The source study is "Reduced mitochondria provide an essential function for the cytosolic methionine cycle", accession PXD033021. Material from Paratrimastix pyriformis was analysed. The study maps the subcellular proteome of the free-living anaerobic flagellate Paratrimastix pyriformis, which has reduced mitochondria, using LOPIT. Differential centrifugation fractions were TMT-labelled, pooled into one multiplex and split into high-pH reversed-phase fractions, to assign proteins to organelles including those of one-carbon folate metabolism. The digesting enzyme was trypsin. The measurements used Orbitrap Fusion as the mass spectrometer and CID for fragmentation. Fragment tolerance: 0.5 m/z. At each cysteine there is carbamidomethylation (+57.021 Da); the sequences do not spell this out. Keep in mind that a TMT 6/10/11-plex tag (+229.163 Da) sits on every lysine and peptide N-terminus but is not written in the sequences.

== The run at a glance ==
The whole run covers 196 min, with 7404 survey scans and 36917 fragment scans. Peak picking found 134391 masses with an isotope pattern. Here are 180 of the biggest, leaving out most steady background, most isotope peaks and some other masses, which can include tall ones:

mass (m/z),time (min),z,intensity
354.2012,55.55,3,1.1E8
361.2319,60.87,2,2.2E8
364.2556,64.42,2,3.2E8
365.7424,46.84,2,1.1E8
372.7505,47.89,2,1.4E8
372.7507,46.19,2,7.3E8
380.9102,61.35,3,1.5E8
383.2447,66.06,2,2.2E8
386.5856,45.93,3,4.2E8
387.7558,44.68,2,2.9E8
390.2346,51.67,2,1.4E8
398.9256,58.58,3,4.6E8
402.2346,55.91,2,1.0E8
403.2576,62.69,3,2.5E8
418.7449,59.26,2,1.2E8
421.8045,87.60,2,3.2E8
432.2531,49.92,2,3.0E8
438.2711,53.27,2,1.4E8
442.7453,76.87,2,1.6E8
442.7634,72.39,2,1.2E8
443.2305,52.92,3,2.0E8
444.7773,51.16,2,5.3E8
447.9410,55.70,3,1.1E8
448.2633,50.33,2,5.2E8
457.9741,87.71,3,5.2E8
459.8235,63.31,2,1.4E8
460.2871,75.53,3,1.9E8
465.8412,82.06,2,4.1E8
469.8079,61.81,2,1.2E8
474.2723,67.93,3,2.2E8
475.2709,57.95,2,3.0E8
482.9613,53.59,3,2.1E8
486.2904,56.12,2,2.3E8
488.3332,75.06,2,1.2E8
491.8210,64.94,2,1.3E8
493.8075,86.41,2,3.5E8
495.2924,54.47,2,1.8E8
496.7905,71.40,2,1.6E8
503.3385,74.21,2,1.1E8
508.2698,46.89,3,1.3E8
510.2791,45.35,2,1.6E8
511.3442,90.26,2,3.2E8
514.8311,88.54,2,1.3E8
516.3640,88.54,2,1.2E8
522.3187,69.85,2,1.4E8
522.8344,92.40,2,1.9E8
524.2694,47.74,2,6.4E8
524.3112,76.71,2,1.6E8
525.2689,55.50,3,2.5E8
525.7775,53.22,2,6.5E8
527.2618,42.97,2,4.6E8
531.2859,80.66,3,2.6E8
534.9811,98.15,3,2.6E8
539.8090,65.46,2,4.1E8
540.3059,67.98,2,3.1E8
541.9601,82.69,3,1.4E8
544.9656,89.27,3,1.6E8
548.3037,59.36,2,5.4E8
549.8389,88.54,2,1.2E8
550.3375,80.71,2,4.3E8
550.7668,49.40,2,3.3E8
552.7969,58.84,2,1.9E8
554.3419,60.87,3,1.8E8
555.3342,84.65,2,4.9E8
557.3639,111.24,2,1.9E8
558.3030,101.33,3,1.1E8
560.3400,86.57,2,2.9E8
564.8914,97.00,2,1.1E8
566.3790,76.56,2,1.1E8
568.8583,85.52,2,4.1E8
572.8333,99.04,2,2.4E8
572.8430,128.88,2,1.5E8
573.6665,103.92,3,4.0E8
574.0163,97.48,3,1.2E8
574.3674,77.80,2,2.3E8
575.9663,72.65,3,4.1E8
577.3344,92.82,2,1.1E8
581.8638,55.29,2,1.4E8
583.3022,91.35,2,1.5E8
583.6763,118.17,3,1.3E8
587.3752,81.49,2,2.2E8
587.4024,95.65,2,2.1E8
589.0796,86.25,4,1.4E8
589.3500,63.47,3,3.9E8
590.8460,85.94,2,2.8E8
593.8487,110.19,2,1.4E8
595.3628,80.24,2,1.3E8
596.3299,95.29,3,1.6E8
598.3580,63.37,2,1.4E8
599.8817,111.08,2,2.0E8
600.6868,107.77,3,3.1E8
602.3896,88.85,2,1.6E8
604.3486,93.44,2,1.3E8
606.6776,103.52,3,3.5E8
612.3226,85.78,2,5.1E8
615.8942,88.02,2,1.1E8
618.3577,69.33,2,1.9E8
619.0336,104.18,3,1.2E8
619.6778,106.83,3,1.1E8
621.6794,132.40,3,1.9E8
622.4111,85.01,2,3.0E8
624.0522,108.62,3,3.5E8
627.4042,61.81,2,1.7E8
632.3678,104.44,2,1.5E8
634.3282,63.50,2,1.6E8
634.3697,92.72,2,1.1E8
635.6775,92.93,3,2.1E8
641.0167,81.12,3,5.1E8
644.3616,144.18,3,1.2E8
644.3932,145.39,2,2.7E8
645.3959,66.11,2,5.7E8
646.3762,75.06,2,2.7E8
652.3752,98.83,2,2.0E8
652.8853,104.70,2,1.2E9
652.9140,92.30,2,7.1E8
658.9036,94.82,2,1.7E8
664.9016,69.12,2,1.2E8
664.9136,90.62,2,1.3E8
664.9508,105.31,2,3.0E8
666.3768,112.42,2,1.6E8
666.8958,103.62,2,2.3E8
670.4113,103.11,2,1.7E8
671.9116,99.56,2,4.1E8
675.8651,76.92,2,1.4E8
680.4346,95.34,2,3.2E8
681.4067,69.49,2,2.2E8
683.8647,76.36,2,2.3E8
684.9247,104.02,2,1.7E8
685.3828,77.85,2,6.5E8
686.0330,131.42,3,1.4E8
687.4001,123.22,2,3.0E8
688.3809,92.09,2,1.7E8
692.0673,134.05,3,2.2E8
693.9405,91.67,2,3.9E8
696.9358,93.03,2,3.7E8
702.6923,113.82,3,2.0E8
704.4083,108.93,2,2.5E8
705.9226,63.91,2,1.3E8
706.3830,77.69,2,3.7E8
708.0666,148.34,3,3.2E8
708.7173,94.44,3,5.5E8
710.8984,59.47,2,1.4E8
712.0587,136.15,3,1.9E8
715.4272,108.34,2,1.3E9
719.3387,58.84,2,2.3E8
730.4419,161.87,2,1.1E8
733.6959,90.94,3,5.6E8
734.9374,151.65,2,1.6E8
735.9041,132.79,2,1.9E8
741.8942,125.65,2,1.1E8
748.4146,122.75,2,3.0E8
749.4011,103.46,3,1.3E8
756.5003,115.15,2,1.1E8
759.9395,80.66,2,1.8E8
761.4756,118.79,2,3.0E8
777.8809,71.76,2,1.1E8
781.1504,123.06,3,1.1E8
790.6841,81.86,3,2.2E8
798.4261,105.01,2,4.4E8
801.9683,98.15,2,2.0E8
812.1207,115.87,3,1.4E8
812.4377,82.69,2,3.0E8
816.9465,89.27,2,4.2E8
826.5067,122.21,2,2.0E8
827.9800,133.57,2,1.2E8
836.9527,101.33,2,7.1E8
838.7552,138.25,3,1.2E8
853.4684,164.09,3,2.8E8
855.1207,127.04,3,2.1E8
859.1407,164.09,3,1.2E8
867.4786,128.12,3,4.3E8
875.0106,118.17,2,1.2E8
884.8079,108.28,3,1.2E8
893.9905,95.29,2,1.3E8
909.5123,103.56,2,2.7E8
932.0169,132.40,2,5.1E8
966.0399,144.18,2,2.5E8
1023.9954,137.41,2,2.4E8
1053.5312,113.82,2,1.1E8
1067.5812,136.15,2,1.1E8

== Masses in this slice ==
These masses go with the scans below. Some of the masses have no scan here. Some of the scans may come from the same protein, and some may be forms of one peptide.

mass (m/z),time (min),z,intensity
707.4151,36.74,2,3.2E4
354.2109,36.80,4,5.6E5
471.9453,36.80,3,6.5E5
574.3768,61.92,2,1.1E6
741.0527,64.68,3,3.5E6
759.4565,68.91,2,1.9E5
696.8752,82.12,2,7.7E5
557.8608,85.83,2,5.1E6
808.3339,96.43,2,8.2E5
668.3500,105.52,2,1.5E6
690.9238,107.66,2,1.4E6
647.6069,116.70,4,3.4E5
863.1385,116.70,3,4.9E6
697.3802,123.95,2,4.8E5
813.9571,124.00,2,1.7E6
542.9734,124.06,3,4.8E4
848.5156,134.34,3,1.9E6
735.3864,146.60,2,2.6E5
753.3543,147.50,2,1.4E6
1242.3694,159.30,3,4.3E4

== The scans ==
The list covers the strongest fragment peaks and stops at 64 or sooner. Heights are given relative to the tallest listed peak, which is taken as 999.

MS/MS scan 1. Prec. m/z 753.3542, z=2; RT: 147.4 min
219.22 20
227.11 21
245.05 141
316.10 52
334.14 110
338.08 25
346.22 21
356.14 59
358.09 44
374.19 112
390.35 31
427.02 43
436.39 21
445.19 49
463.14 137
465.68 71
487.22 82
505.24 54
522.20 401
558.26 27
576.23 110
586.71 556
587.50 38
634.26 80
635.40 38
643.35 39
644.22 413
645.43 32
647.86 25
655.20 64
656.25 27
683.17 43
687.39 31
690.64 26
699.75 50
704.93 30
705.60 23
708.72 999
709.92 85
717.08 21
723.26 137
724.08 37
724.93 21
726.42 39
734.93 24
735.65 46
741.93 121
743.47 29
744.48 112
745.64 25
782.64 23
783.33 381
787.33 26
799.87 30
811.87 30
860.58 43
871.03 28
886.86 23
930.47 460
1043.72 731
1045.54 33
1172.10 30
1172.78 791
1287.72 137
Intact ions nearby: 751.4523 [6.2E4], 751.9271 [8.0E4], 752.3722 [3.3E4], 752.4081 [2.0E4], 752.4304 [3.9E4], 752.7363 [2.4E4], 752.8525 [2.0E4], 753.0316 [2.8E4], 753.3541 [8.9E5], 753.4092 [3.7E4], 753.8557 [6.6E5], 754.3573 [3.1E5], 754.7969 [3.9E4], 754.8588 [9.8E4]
Marked peaks:
y2 219.22
y3 334.14
y4 463.14
y5 576.23
y6 723.26
b3 655.20
b4 783.33
b5 930.47
b6 1043.72
b7 1172.78
b8 1287.72
y3-18 316.10
y4-18 445.19
y5-18 558.26
prec-18^2+ 744.48
b3 iso1 656.25
y6 iso1 724.08
Interpretation: FDYQFLEDEA - 99%
From: CCR4-NOT transcription complex subunit 3 (PAPYR_9958, A0ABQ8UAW5)

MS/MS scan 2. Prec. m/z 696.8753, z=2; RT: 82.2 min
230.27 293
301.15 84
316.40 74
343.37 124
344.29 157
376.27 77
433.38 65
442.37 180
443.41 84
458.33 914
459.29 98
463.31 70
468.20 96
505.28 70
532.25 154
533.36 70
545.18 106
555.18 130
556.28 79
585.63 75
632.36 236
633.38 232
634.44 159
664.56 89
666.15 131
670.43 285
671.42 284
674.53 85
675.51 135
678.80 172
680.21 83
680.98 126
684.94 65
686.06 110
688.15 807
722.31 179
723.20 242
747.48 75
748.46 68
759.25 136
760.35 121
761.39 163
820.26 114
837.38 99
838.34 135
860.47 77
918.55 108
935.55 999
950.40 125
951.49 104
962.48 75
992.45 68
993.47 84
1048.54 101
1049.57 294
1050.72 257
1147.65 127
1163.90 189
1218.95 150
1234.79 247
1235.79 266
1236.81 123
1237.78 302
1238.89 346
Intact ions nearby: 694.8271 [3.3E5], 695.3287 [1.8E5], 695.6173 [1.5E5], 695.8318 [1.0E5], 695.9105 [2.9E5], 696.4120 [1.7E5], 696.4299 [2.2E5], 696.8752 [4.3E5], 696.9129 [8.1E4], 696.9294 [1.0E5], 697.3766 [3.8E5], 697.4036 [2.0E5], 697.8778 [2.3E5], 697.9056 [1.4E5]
Marked peaks:
y4 458.33
y9 962.48
y10 1049.57
b1 344.29
b7 935.55
b8 1048.54
b9 1147.65
b7-17 918.55
a1 316.40
prec-18^2+ 688.15
y4 iso1 459.29
Interpretation: NSGGFQDLVAR - 95%
From: Uncharacterized protein (PAPYR_7222, A0ABQ8UKL1)

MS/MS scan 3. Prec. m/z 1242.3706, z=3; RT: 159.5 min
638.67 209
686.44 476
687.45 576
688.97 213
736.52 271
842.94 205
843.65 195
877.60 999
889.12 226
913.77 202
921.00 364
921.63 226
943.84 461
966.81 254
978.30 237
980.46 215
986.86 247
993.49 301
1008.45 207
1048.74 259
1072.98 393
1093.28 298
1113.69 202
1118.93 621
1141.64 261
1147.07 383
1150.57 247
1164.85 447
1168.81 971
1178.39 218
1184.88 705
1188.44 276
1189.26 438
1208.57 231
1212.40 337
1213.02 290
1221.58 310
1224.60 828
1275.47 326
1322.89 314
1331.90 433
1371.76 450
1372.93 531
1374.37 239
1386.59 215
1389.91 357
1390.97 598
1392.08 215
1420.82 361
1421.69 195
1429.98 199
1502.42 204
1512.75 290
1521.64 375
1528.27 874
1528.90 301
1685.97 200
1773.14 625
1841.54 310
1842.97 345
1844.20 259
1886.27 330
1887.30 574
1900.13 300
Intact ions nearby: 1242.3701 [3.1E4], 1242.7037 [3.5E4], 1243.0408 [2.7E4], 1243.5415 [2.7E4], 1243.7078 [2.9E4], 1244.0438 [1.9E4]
Marked peaks: -
Interpretation: no reliable match

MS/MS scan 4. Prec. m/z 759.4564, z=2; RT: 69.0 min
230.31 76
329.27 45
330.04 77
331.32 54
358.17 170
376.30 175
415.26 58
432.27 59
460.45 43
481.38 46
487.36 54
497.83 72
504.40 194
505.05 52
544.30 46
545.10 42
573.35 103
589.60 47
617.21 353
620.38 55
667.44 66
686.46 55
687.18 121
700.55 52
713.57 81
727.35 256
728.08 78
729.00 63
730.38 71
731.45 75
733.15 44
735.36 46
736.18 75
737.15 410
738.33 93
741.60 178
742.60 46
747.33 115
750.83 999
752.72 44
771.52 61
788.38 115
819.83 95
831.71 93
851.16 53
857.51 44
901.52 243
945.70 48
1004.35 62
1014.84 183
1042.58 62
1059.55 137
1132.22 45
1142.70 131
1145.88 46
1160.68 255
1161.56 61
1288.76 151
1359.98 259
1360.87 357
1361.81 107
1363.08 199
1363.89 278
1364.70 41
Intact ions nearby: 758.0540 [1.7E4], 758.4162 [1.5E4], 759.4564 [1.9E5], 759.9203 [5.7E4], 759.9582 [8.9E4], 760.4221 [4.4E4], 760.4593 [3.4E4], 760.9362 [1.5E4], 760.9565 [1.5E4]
Marked peaks:
y1 376.30
y2 504.40
y3 617.21
y4 730.38
y5 831.71
y6 945.70
y7 1059.55
y8 1160.68
b1 358.17
b3 573.35
b4 687.18
b5 788.38
b6 901.52
b7 1014.84
b8 1142.70
y2-17 487.36
y4-17 713.57
y7-17 1042.58
b5-17 771.52
prec-18^2+ 750.83
y8 iso1 1161.56
Interpretation: QTNNTILQK - 99%
From: Uncharacterized protein (PAPYR_7222, A0ABQ8UKL1)

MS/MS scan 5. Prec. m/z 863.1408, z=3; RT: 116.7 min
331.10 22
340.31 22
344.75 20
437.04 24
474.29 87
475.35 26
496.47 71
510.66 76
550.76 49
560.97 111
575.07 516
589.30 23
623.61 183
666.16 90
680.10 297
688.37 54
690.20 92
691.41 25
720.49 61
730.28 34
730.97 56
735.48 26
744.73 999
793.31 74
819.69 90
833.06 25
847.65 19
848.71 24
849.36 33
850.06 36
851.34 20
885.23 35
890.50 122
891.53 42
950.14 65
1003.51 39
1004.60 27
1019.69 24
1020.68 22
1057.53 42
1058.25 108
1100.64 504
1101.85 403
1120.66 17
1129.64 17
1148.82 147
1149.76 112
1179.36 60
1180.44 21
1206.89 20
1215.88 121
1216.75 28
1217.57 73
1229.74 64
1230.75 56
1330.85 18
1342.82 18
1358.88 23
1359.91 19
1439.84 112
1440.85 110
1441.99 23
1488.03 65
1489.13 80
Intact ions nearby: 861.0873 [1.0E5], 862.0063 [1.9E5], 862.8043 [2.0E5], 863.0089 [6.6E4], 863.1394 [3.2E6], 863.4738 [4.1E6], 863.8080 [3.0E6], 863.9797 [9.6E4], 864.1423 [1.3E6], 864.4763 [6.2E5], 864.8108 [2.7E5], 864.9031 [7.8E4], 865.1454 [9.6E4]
Marked peaks:
y4 474.29
y5 589.30
y6 690.20
y7 819.69
y8 890.50
y9 1003.51
y10 1100.64
y11 1229.74
y12 1342.82
y13 1439.84
y13^2+ 720.49
b2 688.37
b5 1019.69
b6 1148.82
b6^2+ 575.07
b7^2+ 623.61
b8 1358.88
b8^2+ 680.10
b9 1488.03
b9^2+ 744.73
b10^2+ 793.31
b12^2+ 885.23
y4 iso1 475.35
y8 iso1 891.53
y9 iso1 1004.60
b6 iso1 1149.76
y11 iso1 1230.75
b8 iso1 1359.91
y13 iso1 1440.85
Interpretation: TKPSFEPLEPLAETDLEGR - 99%
From: Nuclear pore protein (PAPYR_2077, A0ABQ8UST2)

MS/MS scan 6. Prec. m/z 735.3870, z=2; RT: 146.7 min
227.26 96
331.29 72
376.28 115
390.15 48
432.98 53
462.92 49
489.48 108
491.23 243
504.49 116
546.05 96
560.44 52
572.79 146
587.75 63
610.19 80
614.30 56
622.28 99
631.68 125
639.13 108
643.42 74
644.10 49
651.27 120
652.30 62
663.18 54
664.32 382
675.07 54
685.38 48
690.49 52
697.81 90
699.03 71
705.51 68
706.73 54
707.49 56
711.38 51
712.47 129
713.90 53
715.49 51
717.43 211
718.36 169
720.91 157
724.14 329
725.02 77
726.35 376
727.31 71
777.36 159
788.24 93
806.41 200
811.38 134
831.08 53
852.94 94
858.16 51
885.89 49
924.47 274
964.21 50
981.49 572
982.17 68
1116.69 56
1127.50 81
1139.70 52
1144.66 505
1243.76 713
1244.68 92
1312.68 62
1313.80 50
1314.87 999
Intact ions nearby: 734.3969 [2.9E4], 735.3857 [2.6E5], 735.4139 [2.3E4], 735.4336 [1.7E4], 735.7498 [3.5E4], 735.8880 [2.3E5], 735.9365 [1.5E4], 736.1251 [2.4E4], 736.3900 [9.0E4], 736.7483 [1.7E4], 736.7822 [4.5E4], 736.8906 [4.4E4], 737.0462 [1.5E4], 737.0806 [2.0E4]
Marked peaks:
y2 227.26
y4 489.48
y5 546.05
y7 806.41
y10 1139.70
b1 331.29
b4 664.32
b5 811.38
b6 924.47
b7 981.49
b8 1144.66
b9 1243.76
b10 1314.87
a8 1116.69
prec-18^2+ 726.35
b9 iso1 1244.68
Interpretation: TFADFLGYVAH - 99%
From: Histone-lysine n (PAPYR_5604, A0ABQ8UJP2)

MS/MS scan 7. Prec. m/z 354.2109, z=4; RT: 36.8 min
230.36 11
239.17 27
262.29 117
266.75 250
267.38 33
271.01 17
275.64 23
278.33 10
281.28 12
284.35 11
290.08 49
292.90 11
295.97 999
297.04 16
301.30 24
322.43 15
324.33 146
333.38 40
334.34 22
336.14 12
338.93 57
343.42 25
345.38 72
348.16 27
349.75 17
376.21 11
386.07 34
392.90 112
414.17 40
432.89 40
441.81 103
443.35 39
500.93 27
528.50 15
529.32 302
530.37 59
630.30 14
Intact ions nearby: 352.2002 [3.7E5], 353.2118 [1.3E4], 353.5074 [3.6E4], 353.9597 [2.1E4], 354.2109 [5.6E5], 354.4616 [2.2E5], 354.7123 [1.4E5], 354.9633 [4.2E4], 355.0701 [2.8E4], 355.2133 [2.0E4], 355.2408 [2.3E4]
Marked peaks:
y2^2+ 266.75
y3^2+ 324.33
y4^2+ 392.90
y4^3+ 262.29
y5^2+ 443.35
y5^3+ 295.97
y6^2+ 500.93
b1 301.30
b3 529.32
b6^2+ 441.81
b3 iso1 530.37
Interpretation: ALDTHDKR - 95%
From: Vacuolar protein sorting-associated protein 16 (PAPYR_4379, A0ABQ8UMW3)

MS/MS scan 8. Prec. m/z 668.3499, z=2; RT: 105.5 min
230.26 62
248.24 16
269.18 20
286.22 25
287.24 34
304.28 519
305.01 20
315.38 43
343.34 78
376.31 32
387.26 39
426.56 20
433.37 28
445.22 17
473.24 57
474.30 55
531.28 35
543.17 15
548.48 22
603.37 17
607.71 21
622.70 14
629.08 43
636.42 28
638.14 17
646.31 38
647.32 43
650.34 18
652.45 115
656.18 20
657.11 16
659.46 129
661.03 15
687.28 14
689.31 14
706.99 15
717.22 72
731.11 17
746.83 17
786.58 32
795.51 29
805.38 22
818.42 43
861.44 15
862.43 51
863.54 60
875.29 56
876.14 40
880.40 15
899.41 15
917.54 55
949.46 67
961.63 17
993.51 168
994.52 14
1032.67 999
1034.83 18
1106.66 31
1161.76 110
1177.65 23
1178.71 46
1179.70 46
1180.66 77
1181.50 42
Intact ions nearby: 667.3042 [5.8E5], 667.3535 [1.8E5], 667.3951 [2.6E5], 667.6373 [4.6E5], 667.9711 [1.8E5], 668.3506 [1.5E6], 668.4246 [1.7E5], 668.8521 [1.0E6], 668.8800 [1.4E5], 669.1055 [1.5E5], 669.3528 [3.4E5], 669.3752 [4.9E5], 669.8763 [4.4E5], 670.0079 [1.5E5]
Marked peaks:
y2 304.28
y6 805.38
y7 862.43
y8 993.51
b1 343.34
b3 531.28
b5 818.42
b6 917.54
b7 1032.67
b8 1161.76
y2-18 286.22
y2-17 287.24
a1 315.38
prec-18^2+ 659.46
y8 iso1 994.52
Interpretation: IMGWTVDER - 99%
From: Vacuolar protein sorting-associated protein 16 (PAPYR_4379, A0ABQ8UMW3)

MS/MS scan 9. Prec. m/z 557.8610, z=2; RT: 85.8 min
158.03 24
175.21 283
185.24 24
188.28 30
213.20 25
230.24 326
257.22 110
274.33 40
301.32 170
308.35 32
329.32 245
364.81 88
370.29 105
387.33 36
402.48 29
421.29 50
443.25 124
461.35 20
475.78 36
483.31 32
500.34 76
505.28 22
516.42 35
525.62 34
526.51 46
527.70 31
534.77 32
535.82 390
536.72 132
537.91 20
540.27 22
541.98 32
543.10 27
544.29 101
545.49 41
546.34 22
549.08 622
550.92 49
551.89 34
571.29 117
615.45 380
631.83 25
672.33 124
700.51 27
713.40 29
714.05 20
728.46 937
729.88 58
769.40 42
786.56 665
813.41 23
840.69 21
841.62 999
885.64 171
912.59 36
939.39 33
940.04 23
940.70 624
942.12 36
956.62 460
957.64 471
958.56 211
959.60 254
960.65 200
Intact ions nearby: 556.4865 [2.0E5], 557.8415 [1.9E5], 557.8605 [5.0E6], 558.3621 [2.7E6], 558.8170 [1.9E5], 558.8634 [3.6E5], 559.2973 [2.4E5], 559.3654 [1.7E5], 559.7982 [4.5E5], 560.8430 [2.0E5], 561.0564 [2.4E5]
Marked peaks:
y1 175.21
y2 274.33
y3 387.33
y4 500.34
y5 571.29
y6 672.33
y7 786.56
b1 329.32
b2 443.25
b3 544.29
b4 615.45
b5 728.46
b6 841.62
b7 940.70
y2-17 257.22
y3-17 370.29
y4-17 483.31
b3-18 526.51
a1 301.32
a3 516.42
a5 700.51
prec-18^2+ 549.08
b3 iso1 545.49
Interpretation: VNTALLVR - 99%
From: Nuclear pore protein (PAPYR_2077, A0ABQ8UST2)

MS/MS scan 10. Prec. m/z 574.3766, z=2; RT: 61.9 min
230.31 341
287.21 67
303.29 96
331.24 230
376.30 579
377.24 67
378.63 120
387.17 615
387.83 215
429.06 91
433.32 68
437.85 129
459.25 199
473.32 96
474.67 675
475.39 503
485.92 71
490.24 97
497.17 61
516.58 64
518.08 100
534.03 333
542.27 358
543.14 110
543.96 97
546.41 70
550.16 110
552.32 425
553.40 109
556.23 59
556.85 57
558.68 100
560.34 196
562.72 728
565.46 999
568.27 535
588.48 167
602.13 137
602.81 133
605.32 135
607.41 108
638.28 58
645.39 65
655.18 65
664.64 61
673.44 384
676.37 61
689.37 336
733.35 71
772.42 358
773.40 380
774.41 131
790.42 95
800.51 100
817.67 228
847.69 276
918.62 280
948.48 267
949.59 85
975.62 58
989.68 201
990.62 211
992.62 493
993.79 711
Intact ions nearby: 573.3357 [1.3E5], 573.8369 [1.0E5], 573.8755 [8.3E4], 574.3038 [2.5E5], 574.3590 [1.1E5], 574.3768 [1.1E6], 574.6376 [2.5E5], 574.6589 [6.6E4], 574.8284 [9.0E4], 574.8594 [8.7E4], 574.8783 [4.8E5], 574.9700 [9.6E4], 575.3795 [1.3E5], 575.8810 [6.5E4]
Marked peaks:
y1 376.30
y3 560.34
y4 673.44
y6 847.69
b3 475.39
b4 588.48
b6 772.42
y3-18 542.27
prec-18^2+ 565.46
y1 iso1 377.24
y3-18 iso1 543.14
Interpretation: ASSLLAK - 75% / ASSLIAK - 5% / something unlisted - 20%
These differ only by I and L, which have the same mass.
From: Nuclear pore protein (PAPYR_2077, A0ABQ8UST2)

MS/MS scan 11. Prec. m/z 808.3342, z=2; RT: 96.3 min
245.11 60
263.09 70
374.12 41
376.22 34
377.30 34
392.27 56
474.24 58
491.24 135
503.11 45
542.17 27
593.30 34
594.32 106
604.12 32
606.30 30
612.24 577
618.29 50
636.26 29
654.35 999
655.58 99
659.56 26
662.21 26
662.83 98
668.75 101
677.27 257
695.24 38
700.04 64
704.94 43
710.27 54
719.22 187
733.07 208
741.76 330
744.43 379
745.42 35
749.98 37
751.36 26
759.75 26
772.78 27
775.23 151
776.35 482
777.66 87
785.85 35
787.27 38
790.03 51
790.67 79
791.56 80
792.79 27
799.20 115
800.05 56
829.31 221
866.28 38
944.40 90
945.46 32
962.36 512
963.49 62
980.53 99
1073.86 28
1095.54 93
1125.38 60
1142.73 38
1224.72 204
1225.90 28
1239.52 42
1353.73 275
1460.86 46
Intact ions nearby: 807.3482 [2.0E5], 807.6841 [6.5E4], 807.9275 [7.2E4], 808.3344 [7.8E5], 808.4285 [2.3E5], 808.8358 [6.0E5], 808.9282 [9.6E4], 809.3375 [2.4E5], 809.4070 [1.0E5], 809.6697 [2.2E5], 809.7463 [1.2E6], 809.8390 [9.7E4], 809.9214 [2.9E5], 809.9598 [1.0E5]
Marked peaks:
y2 263.09
y3 392.27
y5 636.26
y8 962.36
y9 1125.38
y10 1239.52
b1 377.30
b2 491.24
b3 654.35
b4 751.36
b6 980.53
b7 1095.54
b8 1224.72
b9 1353.73
y2-18 245.11
y3-18 374.12
y4-18 503.11
y5-18 618.29
y8-18 944.40
b2-17 474.24
prec-18^2+ 799.20
y8-18 iso1 945.46
b8 iso1 1225.90
Interpretation: FNYPDNDEEED - 99%
From: Poly [ADP-ribose] polymerase (PAPYR_5894, A0ABQ8UHS5)

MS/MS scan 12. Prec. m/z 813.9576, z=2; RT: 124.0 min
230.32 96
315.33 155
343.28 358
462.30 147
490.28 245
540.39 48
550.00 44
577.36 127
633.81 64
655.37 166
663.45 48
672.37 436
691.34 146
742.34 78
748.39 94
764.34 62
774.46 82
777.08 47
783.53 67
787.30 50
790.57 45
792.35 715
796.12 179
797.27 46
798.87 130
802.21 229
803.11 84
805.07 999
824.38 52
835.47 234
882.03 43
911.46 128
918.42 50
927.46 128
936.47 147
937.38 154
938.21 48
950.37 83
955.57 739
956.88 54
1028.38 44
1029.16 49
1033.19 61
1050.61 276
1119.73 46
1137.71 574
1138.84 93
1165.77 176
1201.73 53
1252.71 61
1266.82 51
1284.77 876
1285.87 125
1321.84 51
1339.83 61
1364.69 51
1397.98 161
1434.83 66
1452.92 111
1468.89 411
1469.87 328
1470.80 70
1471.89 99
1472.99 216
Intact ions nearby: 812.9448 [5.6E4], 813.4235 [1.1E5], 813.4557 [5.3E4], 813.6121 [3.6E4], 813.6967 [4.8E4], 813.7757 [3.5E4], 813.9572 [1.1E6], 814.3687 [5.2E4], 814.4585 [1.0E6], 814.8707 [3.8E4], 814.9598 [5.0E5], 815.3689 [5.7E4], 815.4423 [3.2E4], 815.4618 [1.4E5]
Marked peaks:
y6 672.37
y7 835.47
y8 936.47
y9 1050.61
y10 1137.71
y11 1284.77
b1 343.28
b2 490.28
b3 577.36
b4 691.34
b5 792.35
b6 955.57
b8 1165.77
b9 1252.71
b10 1339.83
b11 1452.92
y6-17 655.37
y8-18 918.42
y10-18 1119.73
y11-18 1266.82
y11-18^2+ 633.81
b5-18 774.46
b6-18 937.38
b10-18 1321.84
b11-18 1434.83
a1 315.33
a4 663.45
a5 764.34
a6 927.46
y4 or a2 462.30
prec-18^2+ 805.07
b6-18 iso1 938.21
y10 iso1 1138.84
y11 iso1 1285.87
Interpretation: LFSNTYPLSSLR - 99%
From: Short-chain dehydrogenase (PAPYR_2070, A0ABQ8UQR6)

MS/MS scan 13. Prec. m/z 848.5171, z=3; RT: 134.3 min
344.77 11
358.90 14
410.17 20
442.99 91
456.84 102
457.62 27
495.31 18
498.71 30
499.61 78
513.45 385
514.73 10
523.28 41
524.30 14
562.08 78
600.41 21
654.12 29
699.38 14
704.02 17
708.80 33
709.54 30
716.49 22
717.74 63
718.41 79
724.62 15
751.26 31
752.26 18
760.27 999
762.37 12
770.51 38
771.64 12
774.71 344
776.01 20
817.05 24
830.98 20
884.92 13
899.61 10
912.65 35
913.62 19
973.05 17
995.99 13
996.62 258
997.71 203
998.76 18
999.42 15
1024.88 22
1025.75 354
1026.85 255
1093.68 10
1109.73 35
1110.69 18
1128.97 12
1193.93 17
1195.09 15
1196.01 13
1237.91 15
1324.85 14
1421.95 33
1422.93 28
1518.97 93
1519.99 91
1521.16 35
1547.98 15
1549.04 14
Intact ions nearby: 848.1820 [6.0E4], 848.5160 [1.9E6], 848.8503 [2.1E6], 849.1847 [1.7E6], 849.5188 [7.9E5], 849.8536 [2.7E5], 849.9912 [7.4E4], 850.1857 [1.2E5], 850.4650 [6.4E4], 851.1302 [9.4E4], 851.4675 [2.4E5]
Marked peaks:
y5 600.41
y7 770.51
y9 996.62
y9^2+ 498.71
y10 1109.73
y12 1324.85
y13 1421.95
y14 1518.97
y14^2+ 760.27
b2 716.49
b4 912.65
b4^2+ 456.84
b5 1025.75
b5^2+ 513.45
b6^2+ 562.08
b10 1547.98
b10^2+ 774.71
y7 iso1 771.64
b4 iso1 913.62
y9 iso1 997.71
b5 iso1 1026.85
y10 iso1 1110.69
y13 iso1 1422.93
y14 iso1 1519.99
b10 iso1 1549.04
Interpretation: EKPVIPPSQLPEAVQALIR - 99%
From: Poly [ADP-ribose] polymerase (PAPYR_5894, A0ABQ8UHS5)

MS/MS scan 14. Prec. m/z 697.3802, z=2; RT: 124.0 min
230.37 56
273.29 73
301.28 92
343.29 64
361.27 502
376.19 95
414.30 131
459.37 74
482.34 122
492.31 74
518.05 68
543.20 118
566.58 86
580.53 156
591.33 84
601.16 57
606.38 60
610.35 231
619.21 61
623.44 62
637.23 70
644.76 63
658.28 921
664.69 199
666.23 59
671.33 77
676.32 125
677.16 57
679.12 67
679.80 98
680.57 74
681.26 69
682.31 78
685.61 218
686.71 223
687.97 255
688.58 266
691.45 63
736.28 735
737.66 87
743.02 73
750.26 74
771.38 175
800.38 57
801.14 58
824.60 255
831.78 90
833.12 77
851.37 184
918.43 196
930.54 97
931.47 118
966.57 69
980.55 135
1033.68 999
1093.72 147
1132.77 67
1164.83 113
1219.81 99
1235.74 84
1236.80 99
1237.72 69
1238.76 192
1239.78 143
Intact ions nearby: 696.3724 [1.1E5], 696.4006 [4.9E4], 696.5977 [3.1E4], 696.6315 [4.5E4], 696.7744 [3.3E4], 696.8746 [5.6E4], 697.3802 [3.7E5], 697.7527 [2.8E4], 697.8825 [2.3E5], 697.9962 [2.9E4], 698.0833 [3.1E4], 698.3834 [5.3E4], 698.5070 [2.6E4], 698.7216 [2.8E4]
Marked peaks:
y3 361.27
y5 623.44
y6 736.28
y7 851.37
y8 980.55
y9 1093.72
b1 301.28
b2 414.30
b3 543.20
b4 658.28
b5 771.38
b6 918.43
b7 1033.68
b8 1132.77
b9 1219.81
y3-18 343.29
y5-17 606.38
a1 273.29
prec-18^2+ 688.58
Interpretation: AIEDIFDVSR - 99%
From: Poly [ADP-ribose] polymerase (PAPYR_5894, A0ABQ8UHS5)

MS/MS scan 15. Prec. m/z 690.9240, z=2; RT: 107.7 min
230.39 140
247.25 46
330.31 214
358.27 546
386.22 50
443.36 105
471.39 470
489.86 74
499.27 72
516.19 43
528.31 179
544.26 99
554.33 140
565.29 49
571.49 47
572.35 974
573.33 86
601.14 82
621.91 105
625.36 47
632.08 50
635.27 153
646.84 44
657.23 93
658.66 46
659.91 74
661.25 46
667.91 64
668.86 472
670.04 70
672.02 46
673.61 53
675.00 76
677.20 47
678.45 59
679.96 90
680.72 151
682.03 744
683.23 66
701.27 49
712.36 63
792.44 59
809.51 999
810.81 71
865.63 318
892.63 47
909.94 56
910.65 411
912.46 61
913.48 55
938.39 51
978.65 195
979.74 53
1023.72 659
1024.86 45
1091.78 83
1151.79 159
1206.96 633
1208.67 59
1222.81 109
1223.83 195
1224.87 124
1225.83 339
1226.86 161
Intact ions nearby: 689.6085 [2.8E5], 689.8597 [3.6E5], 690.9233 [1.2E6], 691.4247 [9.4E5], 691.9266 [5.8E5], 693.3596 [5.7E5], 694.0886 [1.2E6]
Marked peaks:
y6 712.36
y7 809.51
y8 910.65
y9 1023.72
b1 358.27
b2 471.39
b3 572.35
b6 865.63
b7 978.65
b8 1091.78
b9 1206.96
y3-17 386.22
y4-17 499.27
y7-17 792.44
y8-18 892.63
b3-18 554.33
a1 330.31
a2 443.36
prec-18^2+ 682.03
b3 iso1 573.33
b7 iso1 979.74
y9 iso1 1024.86
Interpretation: QLTPPVLLDR - 99%
From: Vacuolar protein sorting-associated protein 16 (PAPYR_4379, A0ABQ8UMW3)

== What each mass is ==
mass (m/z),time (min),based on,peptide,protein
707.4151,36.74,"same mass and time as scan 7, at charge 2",ALDTHDKR,Vacuolar protein sorting-associated protein 16 (A0ABQ8UMW3)
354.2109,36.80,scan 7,ALDTHDKR,Vacuolar protein sorting-associated protein 16 (A0ABQ8UMW3)
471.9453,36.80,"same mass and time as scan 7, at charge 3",ALDTHDKR,Vacuolar protein sorting-associated protein 16 (A0ABQ8UMW3)
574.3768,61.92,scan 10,ASSLLAK (I or L uncertain),Nuclear pore protein (A0ABQ8UST2)
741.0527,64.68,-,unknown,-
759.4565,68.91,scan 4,QTNNTILQK,Uncharacterized protein (A0ABQ8UKL1)
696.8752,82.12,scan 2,NSGGFQDLVAR,Uncharacterized protein (A0ABQ8UKL1)
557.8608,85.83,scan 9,VNTALLVR,Nuclear pore protein (A0ABQ8UST2)
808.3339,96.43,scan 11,FNYPDNDEEED,Poly [ADP-ribose] polymerase (A0ABQ8UHS5)
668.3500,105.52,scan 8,IMGWTVDER,Vacuolar protein sorting-associated protein 16 (A0ABQ8UMW3)
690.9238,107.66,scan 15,QLTPPVLLDR,Vacuolar protein sorting-associated protein 16 (A0ABQ8UMW3)
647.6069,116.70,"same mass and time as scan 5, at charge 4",TKPSFEPLEPLAETDLEGR,Nuclear pore protein (A0ABQ8UST2)
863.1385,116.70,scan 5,TKPSFEPLEPLAETDLEGR,Nuclear pore protein (A0ABQ8UST2)
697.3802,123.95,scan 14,AIEDIFDVSR,Poly [ADP-ribose] polymerase (A0ABQ8UHS5)
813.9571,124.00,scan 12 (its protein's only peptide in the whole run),LFSNTYPLSSLR,Short-chain dehydrogenase (A0ABQ8UQR6) (rests on one peptide)
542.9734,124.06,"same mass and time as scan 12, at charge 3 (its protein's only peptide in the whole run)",LFSNTYPLSSLR,Short-chain dehydrogenase (A0ABQ8UQR6) (rests on one peptide)
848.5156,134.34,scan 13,EKPVIPPSQLPEAVQALIR,Poly [ADP-ribose] polymerase (A0ABQ8UHS5)
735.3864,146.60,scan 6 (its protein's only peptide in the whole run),TFADFLGYVAH,Histone-lysine n (A0ABQ8UJP2) (rests on one peptide)
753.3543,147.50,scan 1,FDYQFLEDEA,CCR4-NOT transcription complex subunit 3 (A0ABQ8UAW5)
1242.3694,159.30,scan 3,unknown,-

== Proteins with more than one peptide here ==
- Scans 2 and 4: 2 peptides of Uncharacterized protein (PAPYR_7222, A0ABQ8UKL1). These scans cover residues 77-87 and 748-756 of its 1125 residues.
- Scans 5, 9 and 10: 3 peptides of Nuclear pore protein (PAPYR_2077, A0ABQ8UST2). These scans cover residues 54-60, 78-96 and 460-467 of its 748 residues.
- Scans 7, 8 and 15: 3 peptides of Vacuolar protein sorting-associated protein 16 (PAPYR_4379, A0ABQ8UMW3). These scans cover residues 88-96, 251-258 and 439-448 of its 873 residues.
- Scans 11, 13 and 14: 3 peptides of Poly [ADP-ribose] polymerase (PAPYR_5894, A0ABQ8UHS5). These scans cover residues 126-144, 361-370 and 536-546 of its 546 residues.